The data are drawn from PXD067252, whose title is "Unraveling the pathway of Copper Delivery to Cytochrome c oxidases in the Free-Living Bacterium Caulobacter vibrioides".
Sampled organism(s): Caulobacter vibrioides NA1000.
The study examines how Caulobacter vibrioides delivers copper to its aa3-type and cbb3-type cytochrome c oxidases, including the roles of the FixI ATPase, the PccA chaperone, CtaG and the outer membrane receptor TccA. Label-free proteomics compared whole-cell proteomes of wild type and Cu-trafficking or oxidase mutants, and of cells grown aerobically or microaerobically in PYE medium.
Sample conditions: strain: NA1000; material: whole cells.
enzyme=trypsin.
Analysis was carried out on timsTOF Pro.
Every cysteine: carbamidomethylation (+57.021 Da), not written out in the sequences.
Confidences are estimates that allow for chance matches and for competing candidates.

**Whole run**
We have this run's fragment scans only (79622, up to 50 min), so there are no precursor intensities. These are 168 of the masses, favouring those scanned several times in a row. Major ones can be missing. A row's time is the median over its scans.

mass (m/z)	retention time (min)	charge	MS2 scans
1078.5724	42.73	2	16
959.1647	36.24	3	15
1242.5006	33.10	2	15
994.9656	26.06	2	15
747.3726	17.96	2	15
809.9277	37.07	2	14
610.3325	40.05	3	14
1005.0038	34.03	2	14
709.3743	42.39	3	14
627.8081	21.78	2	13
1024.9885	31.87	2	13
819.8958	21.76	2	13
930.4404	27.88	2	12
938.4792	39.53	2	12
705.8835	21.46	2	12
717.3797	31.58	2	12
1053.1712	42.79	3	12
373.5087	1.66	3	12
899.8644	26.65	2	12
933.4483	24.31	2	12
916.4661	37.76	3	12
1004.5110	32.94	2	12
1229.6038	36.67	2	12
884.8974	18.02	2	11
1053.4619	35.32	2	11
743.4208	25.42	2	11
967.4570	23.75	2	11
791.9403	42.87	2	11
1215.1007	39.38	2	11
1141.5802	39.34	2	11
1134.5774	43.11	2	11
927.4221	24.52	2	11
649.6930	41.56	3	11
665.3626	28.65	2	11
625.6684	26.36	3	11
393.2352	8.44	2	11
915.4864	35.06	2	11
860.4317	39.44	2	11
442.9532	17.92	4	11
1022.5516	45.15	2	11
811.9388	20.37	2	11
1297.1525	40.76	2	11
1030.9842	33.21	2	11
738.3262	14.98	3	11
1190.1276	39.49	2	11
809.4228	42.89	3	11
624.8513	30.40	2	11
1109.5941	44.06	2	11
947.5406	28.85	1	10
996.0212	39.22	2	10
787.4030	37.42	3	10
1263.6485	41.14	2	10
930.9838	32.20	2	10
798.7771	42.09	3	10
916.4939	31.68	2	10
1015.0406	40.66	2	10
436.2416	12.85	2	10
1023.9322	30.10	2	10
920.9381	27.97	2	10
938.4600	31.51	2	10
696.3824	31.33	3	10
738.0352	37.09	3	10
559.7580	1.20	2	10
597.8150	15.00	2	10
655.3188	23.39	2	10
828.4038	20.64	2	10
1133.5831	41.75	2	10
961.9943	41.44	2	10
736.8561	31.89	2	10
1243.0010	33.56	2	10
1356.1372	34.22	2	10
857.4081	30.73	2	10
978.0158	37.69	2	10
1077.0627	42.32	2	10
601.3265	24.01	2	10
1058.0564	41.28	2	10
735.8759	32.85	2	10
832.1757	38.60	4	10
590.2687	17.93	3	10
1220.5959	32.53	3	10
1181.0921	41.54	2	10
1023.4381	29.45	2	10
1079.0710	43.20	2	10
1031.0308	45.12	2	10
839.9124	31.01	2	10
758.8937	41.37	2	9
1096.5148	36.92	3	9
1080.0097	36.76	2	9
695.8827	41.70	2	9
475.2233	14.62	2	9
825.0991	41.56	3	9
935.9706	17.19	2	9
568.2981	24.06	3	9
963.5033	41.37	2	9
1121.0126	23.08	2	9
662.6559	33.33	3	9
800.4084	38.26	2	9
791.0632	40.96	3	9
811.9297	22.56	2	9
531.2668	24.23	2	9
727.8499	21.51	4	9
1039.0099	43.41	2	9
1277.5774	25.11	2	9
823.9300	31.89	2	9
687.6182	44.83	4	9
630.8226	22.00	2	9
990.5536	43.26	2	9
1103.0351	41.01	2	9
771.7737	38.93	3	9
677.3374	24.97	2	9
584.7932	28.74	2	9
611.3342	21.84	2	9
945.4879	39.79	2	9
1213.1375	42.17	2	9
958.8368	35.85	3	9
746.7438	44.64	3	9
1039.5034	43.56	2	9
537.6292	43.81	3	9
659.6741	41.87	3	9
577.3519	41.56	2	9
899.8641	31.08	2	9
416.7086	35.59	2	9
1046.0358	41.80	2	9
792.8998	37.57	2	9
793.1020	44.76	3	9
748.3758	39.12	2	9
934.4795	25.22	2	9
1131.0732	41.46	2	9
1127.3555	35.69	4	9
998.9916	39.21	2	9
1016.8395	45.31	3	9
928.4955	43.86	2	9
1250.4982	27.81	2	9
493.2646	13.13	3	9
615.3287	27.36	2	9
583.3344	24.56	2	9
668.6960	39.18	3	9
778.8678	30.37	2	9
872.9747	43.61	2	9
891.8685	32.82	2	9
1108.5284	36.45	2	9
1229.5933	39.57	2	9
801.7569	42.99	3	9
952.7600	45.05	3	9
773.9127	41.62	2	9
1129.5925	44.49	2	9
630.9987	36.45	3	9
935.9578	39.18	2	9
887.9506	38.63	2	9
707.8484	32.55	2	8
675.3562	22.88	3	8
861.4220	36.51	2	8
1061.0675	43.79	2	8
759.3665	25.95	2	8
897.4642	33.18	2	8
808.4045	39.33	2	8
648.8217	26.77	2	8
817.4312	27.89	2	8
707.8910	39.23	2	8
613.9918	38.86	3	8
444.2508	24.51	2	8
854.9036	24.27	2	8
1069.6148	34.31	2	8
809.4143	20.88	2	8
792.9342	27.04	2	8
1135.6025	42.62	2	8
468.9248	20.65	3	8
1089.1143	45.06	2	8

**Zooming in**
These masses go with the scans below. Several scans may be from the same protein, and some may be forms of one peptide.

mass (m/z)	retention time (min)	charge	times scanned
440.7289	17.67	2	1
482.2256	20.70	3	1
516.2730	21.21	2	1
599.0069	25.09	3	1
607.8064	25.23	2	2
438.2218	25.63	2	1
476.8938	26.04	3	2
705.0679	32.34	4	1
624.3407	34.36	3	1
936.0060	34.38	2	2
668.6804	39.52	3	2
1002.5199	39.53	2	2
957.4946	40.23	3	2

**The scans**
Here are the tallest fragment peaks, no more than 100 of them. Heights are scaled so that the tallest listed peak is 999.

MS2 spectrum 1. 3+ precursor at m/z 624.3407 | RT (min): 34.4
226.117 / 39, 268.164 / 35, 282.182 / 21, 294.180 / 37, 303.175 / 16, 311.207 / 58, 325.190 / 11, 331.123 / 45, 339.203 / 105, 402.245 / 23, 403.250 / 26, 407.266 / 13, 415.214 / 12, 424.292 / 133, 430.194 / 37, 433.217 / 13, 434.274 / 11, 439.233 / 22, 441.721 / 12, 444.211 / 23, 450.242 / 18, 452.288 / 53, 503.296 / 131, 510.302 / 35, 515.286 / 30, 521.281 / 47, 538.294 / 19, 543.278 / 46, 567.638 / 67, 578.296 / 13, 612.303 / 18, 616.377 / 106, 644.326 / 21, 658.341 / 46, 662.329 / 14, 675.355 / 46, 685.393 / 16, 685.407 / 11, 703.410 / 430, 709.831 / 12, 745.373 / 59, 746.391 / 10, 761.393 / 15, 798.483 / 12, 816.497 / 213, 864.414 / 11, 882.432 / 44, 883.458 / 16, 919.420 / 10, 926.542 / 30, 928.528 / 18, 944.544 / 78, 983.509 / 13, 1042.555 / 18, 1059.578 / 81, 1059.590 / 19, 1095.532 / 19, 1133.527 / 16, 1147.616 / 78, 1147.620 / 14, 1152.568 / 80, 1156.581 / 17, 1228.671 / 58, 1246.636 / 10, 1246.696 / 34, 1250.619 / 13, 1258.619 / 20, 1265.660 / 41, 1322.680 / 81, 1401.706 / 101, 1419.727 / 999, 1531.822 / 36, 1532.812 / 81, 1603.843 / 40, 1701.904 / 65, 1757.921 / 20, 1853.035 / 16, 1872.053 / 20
Peak identities:
| m/z | ion |
|---|---|
| 303.18 | y2 +QR |
| 450.24 | y3 +F |
| 521.28 | y4 +A |
| 658.34 | y5 +H |
| 745.37 | y6 +S |
| 882.43 | y7 +H |
| 441.72 | y7²⁺ |
| 1095.53 | y9 +NV |
| 1152.57 | y10 +G |
| 1265.66 | y11 +L |
| 1322.68 | y12 +G |
| 1419.73 | y13 +P |
| 1532.81 | y14 +L |
| 1603.84 | y15 +A |
| 567.64 | y16³⁺ +P |
| 1757.92 | y17 +G |
| 268.16 | b3 +LGP |
| 339.20 | b4 +A |
| 452.29 | b5 +L |
| 433.22 | y3-NH3 |
| 864.41 | y7-H2O |
| 1401.71 | y13-H2O |
| 434.27 | b5-H2O |
| 311.21 | a4 |
| 424.29 | a5 |
| 226.12 | internal GPA |
| 282.18 | internal PAL |
| 439.23 | internal PGLGN |
| 538.29 | internal PGLGNV |
First choice: LGPALPGLGNVHSHAFQR
Reliability: 99%
Another precursor seems to contribute: VSDQLSLTGGLR (2+), giving y4 402.25, b4 430.19, y5 503.30, b5 543.28, y6 616.38, y7 703.41, y8 816.50, y10 1059.58

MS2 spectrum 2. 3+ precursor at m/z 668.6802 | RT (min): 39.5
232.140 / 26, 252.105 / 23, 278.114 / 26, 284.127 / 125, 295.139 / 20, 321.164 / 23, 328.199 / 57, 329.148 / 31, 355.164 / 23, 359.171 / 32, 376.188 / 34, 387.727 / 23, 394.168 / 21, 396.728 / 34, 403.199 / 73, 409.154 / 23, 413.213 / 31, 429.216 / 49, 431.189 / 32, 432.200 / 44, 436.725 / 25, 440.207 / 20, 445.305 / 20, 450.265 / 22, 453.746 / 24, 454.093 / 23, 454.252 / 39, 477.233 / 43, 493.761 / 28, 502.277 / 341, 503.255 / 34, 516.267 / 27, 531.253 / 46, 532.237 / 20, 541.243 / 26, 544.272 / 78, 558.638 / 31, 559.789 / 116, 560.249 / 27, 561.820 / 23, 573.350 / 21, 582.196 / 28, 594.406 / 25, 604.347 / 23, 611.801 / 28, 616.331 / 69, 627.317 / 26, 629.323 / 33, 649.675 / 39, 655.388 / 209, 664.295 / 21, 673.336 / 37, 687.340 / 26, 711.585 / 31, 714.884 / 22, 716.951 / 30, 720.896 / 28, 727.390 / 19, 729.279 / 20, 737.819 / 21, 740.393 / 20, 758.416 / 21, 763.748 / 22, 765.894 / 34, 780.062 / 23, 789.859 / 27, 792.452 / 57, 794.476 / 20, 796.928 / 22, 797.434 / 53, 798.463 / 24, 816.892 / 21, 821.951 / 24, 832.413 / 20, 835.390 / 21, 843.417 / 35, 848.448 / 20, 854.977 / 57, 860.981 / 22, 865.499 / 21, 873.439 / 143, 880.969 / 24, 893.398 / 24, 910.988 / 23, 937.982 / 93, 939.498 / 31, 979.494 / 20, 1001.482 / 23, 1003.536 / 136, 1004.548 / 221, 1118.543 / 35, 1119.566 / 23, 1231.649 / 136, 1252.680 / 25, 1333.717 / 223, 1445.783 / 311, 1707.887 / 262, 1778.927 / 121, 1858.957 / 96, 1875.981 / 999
Peak identities:
| m/z | ion |
|---|---|
| 232.14 | y2 +GR |
| 655.39 | y6 |
| 328.20 | y6²⁺ |
| 792.45 | y7 +H |
| 396.73 | y7²⁺ |
| 453.75 | y8²⁺ +N |
| 1003.54 | y9 +P |
| 502.28 | y9²⁺ |
| 559.79 | y10²⁺ +D |
| 1231.65 | y11 +L |
| 616.33 | y11²⁺ |
| 1445.78 | y13 +LT |
| 796.93 | y14²⁺ +F |
| 1707.89 | y15 +D |
| 1778.93 | y16 +A |
| 1875.98 | y17 +P |
| 649.68 | y18³⁺ +A |
| 1001.48 | b10 |
| 493.76 | y9-NH3²⁺ |
| 714.88 | y13-NH3²⁺ |
| 880.97 | y16-H2O²⁺ |
| 1858.96 | y17-NH3 |
| 394.17 | b5-H2O |
| 541.24 | b6-H2O |
| 355.16 | internal APAD |
| 376.19 | internal DFL |
| 431.19 | internal PADF |
| 477.23 | internal DFLT |
First choice: GAPADFLTLDPNHPNLVGR
Reliability: 99%

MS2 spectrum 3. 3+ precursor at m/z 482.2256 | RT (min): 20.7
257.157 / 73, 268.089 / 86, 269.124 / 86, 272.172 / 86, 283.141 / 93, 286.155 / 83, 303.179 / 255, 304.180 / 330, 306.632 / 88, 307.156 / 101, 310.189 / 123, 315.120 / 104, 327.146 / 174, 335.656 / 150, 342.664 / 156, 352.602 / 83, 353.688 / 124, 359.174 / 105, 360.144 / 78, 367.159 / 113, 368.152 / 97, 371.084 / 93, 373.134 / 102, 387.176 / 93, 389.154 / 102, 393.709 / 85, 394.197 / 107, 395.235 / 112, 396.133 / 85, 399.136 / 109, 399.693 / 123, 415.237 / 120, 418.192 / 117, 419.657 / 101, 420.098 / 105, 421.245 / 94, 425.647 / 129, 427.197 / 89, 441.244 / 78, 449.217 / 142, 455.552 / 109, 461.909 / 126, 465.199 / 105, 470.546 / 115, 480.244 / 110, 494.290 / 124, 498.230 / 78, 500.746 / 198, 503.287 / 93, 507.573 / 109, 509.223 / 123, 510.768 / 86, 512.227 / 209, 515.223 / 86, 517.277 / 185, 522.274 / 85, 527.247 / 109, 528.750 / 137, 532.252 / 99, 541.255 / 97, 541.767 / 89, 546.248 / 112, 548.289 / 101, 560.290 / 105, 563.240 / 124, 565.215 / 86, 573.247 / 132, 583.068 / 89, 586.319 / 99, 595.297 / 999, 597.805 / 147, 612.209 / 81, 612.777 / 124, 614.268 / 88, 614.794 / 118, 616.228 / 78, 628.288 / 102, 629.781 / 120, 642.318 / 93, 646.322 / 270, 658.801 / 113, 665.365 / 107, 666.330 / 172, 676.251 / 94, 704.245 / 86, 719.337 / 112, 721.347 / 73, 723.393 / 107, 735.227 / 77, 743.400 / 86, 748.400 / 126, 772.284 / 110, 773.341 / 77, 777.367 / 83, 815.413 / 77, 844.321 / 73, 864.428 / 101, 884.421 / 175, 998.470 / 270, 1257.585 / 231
Peak identities:
| m/z | ion |
|---|---|
| 303.18 | y2 +QR |
| 517.28 | y4 +VD |
| 646.32 | y5 +E |
| 884.42 | y7 +HT |
| 998.47 | y8 +N |
| 573.25 | y9²⁺ +M[+15.9949] |
| 286.16 | y2-NH3 |
| 541.26 | y9-CH4SO²⁺ |
| 563.24 | b9-NH3²⁺ |
| 272.17 | a2 |
First choice: WLM[+15.9949]NHTEVDQR
Reliability: 90%

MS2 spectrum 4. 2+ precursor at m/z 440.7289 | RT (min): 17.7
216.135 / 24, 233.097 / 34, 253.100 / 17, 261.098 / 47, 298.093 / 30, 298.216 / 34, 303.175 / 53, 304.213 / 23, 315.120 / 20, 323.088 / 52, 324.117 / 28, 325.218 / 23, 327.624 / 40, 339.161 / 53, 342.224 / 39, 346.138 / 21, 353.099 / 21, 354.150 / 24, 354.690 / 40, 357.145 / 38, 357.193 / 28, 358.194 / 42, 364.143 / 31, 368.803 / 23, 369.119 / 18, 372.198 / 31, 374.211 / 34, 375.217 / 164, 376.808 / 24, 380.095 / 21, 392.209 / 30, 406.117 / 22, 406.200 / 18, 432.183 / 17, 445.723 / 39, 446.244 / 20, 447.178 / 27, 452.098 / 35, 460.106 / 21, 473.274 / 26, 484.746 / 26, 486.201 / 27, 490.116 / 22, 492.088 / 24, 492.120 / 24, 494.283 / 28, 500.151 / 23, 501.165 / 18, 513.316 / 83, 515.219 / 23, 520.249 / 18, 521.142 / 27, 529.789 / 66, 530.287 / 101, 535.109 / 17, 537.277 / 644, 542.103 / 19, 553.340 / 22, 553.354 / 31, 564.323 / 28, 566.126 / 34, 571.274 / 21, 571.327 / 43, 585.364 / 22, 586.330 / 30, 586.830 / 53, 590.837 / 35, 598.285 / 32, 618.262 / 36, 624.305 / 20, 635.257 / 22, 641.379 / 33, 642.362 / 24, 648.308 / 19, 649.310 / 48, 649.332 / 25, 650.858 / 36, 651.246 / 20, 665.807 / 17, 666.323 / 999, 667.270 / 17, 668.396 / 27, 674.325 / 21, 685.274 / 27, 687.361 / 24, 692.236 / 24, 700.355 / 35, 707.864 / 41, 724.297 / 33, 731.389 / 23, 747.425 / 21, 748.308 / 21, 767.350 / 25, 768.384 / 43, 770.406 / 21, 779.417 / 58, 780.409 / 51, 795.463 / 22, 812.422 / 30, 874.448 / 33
Peak identities:
| m/z | ion |
|---|---|
| 303.18 | y2 +QR |
| 374.21 | y3 +A |
| 537.28 | y4 +Y |
| 666.32 | y5 +E |
| 779.42 | y6 +L |
| 357.19 | y3-NH3 |
| 520.25 | y4-NH3 |
| 648.31 | y5-H2O |
| 406.20 | internal LEY |
First choice: TLEYAQR
Reliability: 98%

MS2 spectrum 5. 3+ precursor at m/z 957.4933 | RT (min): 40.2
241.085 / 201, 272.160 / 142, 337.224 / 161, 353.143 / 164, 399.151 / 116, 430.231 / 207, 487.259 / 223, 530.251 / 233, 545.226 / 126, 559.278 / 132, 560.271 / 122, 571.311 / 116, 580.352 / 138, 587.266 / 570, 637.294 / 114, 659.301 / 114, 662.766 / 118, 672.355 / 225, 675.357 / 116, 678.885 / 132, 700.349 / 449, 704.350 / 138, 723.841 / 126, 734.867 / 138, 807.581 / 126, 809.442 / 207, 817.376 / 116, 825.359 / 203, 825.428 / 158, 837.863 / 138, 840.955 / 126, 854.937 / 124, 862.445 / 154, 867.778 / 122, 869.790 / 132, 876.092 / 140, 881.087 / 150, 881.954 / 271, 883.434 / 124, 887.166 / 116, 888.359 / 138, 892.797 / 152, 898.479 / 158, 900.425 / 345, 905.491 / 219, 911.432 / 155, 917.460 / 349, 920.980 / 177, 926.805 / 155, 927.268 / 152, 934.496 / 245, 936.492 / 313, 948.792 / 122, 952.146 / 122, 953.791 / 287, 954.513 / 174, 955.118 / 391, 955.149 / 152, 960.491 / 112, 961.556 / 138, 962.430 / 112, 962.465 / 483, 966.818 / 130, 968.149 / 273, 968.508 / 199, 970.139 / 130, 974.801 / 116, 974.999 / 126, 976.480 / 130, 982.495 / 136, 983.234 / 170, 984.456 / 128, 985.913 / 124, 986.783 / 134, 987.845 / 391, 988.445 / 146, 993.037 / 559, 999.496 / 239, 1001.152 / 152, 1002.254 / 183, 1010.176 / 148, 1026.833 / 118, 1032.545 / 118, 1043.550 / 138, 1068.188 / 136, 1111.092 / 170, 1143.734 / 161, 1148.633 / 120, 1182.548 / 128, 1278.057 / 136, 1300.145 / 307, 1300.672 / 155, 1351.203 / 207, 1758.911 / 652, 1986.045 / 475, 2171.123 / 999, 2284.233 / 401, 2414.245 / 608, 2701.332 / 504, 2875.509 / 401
Peak identities:
| m/z | ion |
|---|---|
| 936.49 | y18²⁺ |
| 993.04 | y19²⁺ +I |
| 2171.12 | y21 +DA |
| 272.16 | b3 +AVT |
| 587.27 | b6 +GEE |
| 700.35 | b7 +L |
| 999.50 | b10 +DAI |
| 672.36 | a7 |
First choice: AVTGEELDAILPLAAGGPVHM[+15.9949]HVAEQTK
Reliability: 90%

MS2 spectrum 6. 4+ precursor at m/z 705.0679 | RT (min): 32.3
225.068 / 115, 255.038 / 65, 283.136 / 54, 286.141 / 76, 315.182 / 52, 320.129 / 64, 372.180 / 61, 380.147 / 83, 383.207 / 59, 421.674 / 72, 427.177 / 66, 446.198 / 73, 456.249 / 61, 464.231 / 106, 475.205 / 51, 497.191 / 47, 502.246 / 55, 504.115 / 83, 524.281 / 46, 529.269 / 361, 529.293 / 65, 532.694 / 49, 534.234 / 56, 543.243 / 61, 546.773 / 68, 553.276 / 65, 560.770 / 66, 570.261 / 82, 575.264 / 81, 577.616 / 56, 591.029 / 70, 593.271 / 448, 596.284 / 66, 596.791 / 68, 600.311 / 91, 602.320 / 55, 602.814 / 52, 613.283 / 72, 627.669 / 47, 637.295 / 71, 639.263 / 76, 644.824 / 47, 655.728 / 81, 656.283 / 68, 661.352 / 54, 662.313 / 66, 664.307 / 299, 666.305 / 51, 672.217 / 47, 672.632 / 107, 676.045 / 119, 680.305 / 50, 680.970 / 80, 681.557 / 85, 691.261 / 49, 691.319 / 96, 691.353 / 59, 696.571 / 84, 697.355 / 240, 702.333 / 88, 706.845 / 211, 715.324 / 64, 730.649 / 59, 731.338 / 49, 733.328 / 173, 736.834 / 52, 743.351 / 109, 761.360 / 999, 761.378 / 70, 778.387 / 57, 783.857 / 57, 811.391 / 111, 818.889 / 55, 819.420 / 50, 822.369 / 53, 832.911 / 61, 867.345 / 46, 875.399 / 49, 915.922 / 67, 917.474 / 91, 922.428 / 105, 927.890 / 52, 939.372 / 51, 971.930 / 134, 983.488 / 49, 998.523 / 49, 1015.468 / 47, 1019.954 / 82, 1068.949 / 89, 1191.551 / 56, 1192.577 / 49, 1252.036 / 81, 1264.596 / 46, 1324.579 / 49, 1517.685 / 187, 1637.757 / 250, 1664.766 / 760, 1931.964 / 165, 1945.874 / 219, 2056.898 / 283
Peak identities:
| m/z | ion |
|---|---|
| 464.23 | y4 |
| 593.27 | y5 +E |
| 664.31 | y6 +A |
| 761.36 | y7 +P |
| 875.40 | y8 +N |
| 680.31 | y24⁴⁺ |
| 286.14 | b3 +VGE |
| 570.26 | b5 +FH |
| 733.33 | b6 +Y |
| 983.49 | b8 +LH |
| 560.77 | b9²⁺ +H |
| 1191.55 | b10 +A |
| 596.28 | b10²⁺ |
| 644.82 | b11²⁺ +P |
| 702.33 | b12²⁺ +D |
| 1517.69 | b14 +GG |
| 1664.77 | b15 +F |
| 971.93 | b17²⁺ +YD |
| 2056.90 | b18 +N |
| 529.27 | y5-CH4SO |
| 575.26 | y5-H2O |
| 600.31 | y6-CH4SO |
| 743.35 | y7-H2O |
| 372.18 | y7-H2O²⁺ |
| 715.32 | b6-H2O |
| 1019.95 | b18-H2O²⁺ |
| 1068.95 | b19-NH3²⁺ |
| 596.79 | b10²⁺ M+1 |
First choice: VGEFHYLHHAPDGGFYDNPAEM[+15.9949]AAR
Reliability: 99%

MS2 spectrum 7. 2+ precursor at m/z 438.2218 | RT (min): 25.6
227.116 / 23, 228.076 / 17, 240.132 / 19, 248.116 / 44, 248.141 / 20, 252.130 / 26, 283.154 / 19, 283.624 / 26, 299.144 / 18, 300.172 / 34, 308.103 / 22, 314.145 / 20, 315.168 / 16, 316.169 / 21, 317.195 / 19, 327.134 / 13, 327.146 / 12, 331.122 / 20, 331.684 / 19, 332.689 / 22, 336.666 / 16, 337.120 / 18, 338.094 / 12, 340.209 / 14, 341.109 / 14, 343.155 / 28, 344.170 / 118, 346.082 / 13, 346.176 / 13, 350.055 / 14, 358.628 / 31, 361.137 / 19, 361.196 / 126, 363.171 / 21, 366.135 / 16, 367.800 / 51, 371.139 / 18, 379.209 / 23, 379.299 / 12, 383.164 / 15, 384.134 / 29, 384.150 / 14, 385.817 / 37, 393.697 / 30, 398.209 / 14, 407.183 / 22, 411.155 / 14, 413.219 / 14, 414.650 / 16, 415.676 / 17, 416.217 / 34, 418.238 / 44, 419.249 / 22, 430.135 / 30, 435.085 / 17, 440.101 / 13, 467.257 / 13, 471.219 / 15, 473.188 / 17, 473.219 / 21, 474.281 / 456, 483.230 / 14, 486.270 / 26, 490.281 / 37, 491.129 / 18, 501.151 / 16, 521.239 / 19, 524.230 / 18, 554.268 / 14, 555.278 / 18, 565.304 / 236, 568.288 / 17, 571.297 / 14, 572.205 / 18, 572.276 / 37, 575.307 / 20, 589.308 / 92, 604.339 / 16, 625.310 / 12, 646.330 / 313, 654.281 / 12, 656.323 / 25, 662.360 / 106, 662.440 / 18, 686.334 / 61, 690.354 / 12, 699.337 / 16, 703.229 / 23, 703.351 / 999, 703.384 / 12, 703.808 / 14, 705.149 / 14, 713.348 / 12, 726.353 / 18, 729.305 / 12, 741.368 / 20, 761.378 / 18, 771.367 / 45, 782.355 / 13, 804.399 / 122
Peak identities:
| m/z | ion |
|---|---|
| 361.20 | y2 +WR |
| 474.28 | y3 +L |
| 589.31 | y4 +D |
| 646.33 | y5 +G |
| 703.35 | y6 +G |
| 804.40 | y7 +T |
| 344.17 | y2-NH3 |
| 571.30 | y4-H2O |
| 572.28 | y4-NH3 |
| 393.70 | y7-H2O²⁺ |
| 384.15 | b5-H2O |
| 300.17 | internal LW |
| 331.12 | internal TGGD |
First choice: ATGGDLWR
Reliability: 99%

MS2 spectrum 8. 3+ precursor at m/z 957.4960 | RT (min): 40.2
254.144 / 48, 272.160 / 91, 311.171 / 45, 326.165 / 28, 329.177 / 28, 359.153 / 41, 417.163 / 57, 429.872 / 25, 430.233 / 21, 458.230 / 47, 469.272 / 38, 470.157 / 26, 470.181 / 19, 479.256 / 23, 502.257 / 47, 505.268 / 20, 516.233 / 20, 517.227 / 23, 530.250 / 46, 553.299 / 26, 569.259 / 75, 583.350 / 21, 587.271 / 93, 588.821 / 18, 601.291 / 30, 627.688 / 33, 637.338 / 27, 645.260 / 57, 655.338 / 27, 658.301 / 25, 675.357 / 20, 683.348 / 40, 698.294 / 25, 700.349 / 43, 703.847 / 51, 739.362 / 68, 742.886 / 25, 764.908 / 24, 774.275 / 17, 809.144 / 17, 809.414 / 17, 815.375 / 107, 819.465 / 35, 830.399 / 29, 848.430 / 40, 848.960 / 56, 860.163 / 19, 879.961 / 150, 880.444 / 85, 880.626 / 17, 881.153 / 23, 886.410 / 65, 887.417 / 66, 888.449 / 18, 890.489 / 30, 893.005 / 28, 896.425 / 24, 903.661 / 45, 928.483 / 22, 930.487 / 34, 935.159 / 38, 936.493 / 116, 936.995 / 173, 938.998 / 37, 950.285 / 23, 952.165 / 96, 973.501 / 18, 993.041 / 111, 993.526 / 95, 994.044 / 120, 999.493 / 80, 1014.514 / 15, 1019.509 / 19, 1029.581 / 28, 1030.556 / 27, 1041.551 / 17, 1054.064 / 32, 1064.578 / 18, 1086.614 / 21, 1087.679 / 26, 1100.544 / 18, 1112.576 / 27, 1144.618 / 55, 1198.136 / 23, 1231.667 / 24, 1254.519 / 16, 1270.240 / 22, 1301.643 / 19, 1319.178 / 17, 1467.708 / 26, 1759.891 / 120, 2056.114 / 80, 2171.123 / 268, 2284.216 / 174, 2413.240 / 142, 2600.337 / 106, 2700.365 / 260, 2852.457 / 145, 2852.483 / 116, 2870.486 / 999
The same precursor as scan 5 and at about the same time. The peaks in common include scan 5's b3, b6, b7, b10, y18²⁺, y19²⁺ and y21.
Peak identities:
| m/z | ion |
|---|---|
| 505.27 | y4 |
| 675.36 | y6 +VA |
| 703.85 | y13²⁺ |
| 739.36 | y14²⁺ +A |
| 879.96 | y17²⁺ +PLA |
| 936.49 | y18²⁺ +L |
| 993.04 | y19²⁺ +I |
| 2056.11 | y20 +A |
| 2171.12 | y21 +D |
| 2284.22 | y22 +L |
| 2413.24 | y23 +E |
| 2700.37 | y26 +TGE |
| 272.16 | b3 +AVT |
| 329.18 | b4 +G |
| 458.23 | b5 +E |
| 587.27 | b6 +E |
| 700.35 | b7 +L |
| 815.38 | b8 +D |
| 886.41 | b9 +A |
| 999.49 | b10 +I |
| 1112.58 | b11 +L |
| 1198.14 | y23-H2O²⁺ |
| 311.17 | b4-H2O |
| 569.26 | b6-H2O |
| 359.15 | internal EQT |
| 417.16 | internal TGEE |
| 887.42 | b9 M+1 |
| 937.00 | y18²⁺ M+1 |
First choice: AVTGEELDAILPLAAGGPVHM[+15.9949]HVAEQTK
Reliability: 99%

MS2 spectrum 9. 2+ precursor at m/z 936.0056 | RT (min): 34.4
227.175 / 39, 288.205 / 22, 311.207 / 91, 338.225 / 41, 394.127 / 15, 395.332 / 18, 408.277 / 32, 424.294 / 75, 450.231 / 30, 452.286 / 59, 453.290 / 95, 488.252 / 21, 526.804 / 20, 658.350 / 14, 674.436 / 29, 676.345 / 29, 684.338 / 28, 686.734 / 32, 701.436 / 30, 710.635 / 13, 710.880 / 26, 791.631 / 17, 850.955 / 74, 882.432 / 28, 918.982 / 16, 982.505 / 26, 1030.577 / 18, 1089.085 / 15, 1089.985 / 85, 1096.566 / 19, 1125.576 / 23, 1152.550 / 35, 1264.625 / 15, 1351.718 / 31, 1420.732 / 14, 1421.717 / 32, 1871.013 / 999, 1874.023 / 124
The same neutral mass as scan 1, at another charge and at about the same time. Recurring here: scan 1's b5, y5, y7 and y10.
Peak identities:
| m/z | ion |
|---|---|
| 658.35 | y5 |
| 882.43 | y7 +HS |
| 1152.55 | y10 +GNV |
| 850.96 | y16²⁺ |
| 452.29 | b5 |
| 701.44 | b8-H2O |
| 424.29 | a5 |
| 1871.01 | parent |
First choice: LGPALPGLGNVHSHAFQR
Reliability: 90%

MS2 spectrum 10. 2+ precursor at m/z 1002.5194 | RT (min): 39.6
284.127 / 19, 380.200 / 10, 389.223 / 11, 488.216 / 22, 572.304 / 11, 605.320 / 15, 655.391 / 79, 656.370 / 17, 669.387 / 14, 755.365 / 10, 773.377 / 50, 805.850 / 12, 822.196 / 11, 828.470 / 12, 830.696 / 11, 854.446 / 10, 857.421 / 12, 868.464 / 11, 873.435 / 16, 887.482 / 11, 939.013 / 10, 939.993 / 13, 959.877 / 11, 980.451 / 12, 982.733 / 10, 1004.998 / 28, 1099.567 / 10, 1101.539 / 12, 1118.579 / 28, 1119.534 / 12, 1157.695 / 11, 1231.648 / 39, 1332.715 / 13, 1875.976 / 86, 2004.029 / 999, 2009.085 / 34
Same neutral mass as scan 2, in a different charge state and at about the same time. Recurring here: scan 2's y6, y11 and y17.
Peak identities:
| m/z | ion |
|---|---|
| 655.39 | y6 |
| 1118.58 | y10 |
| 1231.65 | y11 +L |
| 1332.72 | y12 +T |
| 854.45 | y15²⁺ +DFL |
| 1875.98 | y17 +PA |
| 773.38 | b8 |
| 1101.54 | y10-NH3 |
| 755.37 | b8-H2O |
| 868.46 | b9-H2O |
| 2004.03 | parent |
| 284.13 | internal PAD |
First choice: GAPADFLTLDPNHPNLVGR
Reliability: 90%

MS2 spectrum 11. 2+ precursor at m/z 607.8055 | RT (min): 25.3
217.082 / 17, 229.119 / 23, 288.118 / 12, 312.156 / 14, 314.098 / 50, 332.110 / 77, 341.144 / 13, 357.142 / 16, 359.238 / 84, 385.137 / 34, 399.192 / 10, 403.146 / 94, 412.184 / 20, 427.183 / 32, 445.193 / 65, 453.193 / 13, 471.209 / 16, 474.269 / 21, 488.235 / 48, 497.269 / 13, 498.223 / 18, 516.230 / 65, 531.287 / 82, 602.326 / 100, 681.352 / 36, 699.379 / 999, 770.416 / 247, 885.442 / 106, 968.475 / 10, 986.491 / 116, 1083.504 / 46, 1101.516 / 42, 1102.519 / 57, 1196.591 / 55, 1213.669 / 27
Peak identities:
| m/z | ion |
|---|---|
| 359.24 | y3 +ALR |
| 474.27 | y4 +D |
| 531.29 | y5 +G |
| 602.33 | y6 +A |
| 699.38 | y7 +P |
| 770.42 | y8 +A |
| 885.44 | y9 +D |
| 986.49 | y10 +T |
| 1101.52 | y11 +D |
| 229.12 | b2 +ID |
| 445.19 | b4 +TD |
| 516.23 | b5 +A |
| 968.48 | y10-H2O |
| 1083.50 | y11-H2O |
| 312.16 | b3-H2O |
| 427.18 | b4-H2O |
| 498.22 | b5-H2O |
| 488.24 | a5 |
| 217.08 | internal DT |
| 288.12 | internal TDA |
| 314.10 | internal DTD-H2O |
| 332.11 | internal DTD |
| 341.14 | internal PAGD |
| 403.15 | internal DTDA |
| 412.18 | internal PAGDA |
| 1102.52 | y11 M+1 |
First choice: IDTDAPAGDALR
Reliability: 99%

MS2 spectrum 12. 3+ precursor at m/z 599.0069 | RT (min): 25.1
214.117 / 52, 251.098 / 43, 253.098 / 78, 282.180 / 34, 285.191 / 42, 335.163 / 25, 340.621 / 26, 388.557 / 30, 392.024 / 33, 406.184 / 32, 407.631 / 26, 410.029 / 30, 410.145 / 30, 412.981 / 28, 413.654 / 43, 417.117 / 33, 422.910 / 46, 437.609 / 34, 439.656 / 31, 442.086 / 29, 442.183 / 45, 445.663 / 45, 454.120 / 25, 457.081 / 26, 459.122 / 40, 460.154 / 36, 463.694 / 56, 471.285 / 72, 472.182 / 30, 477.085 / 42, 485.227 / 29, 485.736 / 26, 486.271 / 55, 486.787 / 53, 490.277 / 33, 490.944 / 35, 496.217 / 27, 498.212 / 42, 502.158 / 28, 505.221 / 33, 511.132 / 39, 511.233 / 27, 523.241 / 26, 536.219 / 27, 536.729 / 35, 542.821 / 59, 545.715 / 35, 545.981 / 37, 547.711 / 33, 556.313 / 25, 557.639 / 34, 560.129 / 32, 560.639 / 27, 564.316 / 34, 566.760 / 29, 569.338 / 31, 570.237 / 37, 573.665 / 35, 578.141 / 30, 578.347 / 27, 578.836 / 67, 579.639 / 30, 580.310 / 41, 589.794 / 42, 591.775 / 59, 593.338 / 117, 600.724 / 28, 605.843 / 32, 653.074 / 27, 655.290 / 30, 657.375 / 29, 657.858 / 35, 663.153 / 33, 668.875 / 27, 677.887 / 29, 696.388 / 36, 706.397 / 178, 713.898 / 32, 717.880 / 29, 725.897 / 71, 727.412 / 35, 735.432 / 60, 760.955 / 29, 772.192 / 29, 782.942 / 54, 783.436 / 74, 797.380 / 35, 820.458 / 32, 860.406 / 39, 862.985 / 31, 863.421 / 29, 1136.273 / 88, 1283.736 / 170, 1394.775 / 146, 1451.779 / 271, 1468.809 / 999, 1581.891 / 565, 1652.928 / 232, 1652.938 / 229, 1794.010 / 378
Peak identities:
| m/z | ion |
|---|---|
| 542.82 | y10²⁺ |
| 1283.74 | y12 +QA |
| 677.89 | y13²⁺ +A |
| 706.40 | y14²⁺ +G |
| 1468.81 | y15 +G |
| 1581.89 | y16 +L |
| 1652.93 | y17 +A |
| 214.12 | b3 +AAA |
| 569.34 | y11-H2O²⁺ |
| 668.88 | y13-H2O²⁺ |
| 1451.78 | y15-NH3 |
| 725.90 | y15-H2O²⁺ |
| 782.94 | y16-NH3²⁺ |
First choice: AAALGGAQALGAGRGELRR
Reliability: 50%
Could also be: AAAIGGAQALGAGRGELRR [50%]

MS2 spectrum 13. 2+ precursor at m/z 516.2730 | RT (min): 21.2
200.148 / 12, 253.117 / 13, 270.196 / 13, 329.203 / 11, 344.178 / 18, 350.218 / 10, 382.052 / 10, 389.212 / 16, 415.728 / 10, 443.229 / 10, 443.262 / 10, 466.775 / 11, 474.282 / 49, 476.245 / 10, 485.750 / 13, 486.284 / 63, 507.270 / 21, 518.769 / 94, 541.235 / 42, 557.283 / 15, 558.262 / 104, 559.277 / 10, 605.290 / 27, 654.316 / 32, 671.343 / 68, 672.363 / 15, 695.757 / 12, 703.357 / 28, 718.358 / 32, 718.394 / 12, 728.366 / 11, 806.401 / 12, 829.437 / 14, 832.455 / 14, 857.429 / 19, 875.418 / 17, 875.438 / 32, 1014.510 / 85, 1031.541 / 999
Peak identities:
| m/z | ion |
|---|---|
| 474.28 | y3 +LWR |
| 703.36 | y6 +GGD |
| 875.44 | y8 +AT |
| 443.23 | b5 |
| 558.26 | b6 +D |
| 671.34 | b7 +L |
| 857.43 | b8 +W |
| 344.18 | y2-NH3 |
| 541.24 | b6-NH3 |
| 654.32 | b7-NH3 |
| 200.15 | a2 |
| 829.44 | a8 |
| 507.27 | parent-H2O²⁺ |
| 1031.54 | parent |
First choice: RATGGDLWR
Reliability: 99%

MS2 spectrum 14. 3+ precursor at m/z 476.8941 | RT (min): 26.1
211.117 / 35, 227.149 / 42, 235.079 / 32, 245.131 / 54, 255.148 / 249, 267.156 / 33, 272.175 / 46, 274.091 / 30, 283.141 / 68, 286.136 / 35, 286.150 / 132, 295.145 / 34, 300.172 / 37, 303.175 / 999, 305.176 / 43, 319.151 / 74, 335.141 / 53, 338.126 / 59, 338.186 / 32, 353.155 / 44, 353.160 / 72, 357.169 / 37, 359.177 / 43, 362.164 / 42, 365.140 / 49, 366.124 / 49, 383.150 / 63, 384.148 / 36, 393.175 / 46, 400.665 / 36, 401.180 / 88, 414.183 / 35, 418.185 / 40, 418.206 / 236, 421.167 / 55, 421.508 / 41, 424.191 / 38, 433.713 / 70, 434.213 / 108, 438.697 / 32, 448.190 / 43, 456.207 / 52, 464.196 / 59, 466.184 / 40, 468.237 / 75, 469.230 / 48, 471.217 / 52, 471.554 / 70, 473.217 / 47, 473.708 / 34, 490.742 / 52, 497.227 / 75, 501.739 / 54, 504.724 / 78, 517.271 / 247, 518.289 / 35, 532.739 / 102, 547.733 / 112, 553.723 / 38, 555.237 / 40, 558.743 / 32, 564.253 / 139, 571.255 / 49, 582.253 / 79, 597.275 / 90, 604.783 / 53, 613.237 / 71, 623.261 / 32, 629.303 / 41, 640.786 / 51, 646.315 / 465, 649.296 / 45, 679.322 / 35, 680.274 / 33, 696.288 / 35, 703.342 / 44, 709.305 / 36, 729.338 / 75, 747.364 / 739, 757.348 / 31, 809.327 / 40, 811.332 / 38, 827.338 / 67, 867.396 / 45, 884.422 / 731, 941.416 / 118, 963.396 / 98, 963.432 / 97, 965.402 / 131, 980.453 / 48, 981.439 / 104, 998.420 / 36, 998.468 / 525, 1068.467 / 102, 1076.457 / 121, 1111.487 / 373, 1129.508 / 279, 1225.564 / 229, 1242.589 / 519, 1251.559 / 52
Compared with scan 3, the neutral mass is about 15.99 Da lighter. The peaks in common include scan 3's y2, y4, y5, y7 and y8.
Peak identities:
| m/z | ion |
|---|---|
| 303.18 | y2 +QR |
| 418.21 | y3 +D |
| 517.27 | y4 +V |
| 646.32 | y5 +E |
| 747.36 | y6 +T |
| 884.42 | y7 +H |
| 998.47 | y8 +N |
| 1129.51 | y9 +M |
| 1242.59 | y10 +L |
| 300.17 | b2 +WL |
| 286.15 | y2-NH3 |
| 401.18 | y3-NH3 |
| 867.40 | y7-NH3 |
| 433.71 | y7-H2O²⁺ |
| 980.45 | y8-H2O |
| 981.44 | y8-NH3 |
| 1111.49 | y9-H2O |
| 1225.56 | y10-NH3 |
| 448.19 | b7-NH3²⁺ |
| 497.23 | b8-H2O²⁺ |
| 555.24 | b9-NH3²⁺ |
| 272.18 | a2 |
| 471.22 | parent-NH3³⁺ |
| 245.13 | internal LM |
| 353.16 | internal NHT |
| 359.18 | internal LMN |
| 383.15 | internal MNH |
| 471.55 | parent-NH3³⁺ M+1 |
First choice: WLMNHTEVDQR
Reliability: 99%

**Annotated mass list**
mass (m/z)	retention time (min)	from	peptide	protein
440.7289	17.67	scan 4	TLEYAQR	N-formimino-L-glutamate deiminase (A0A0H3C6Y1)
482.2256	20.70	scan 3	WLM[+15.9949]NHTEVDQR	N-formimino-L-glutamate deiminase (A0A0H3C6Y1)
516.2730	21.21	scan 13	RATGGDLWR	N-formimino-L-glutamate deiminase (A0A0H3C6Y1)
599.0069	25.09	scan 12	AAALGGAQALGAGRGELRR (I or L uncertain)	N-formimino-L-glutamate deiminase (A0A0H3C6Y1)
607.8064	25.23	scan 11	IDTDAPAGDALR	N-formimino-L-glutamate deiminase (A0A0H3C6Y1)
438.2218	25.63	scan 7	ATGGDLWR	N-formimino-L-glutamate deiminase (A0A0H3C6Y1)
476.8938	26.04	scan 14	WLMNHTEVDQR	N-formimino-L-glutamate deiminase (A0A0H3C6Y1)
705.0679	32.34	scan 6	VGEFHYLHHAPDGGFYDNPAEM[+15.9949]AAR	N-formimino-L-glutamate deiminase (A0A0H3C6Y1)
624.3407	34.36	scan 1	LGPALPGLGNVHSHAFQR	N-formimino-L-glutamate deiminase (A0A0H3C6Y1)
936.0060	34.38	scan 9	LGPALPGLGNVHSHAFQR	N-formimino-L-glutamate deiminase (A0A0H3C6Y1)
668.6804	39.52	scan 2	GAPADFLTLDPNHPNLVGR	N-formimino-L-glutamate deiminase (A0A0H3C6Y1)
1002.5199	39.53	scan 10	GAPADFLTLDPNHPNLVGR	N-formimino-L-glutamate deiminase (A0A0H3C6Y1)
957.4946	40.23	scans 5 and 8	AVTGEELDAILPLAAGGPVHM[+15.9949]HVAEQTK	N-formimino-L-glutamate deiminase (A0A0H3C6Y1)

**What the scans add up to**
- Scans 1, 2, 3, 4, 5, 6, 7, 8, 9, 10, 11, 12, 13 and 14: 10 peptides of N-formimino-L-glutamate deiminase (CCNA_01012, A0A0H3C6Y1). These scans cover residues 41-70, 124-148, 219-246, 262-272, 341-347 and 362-408 of its 459 residues.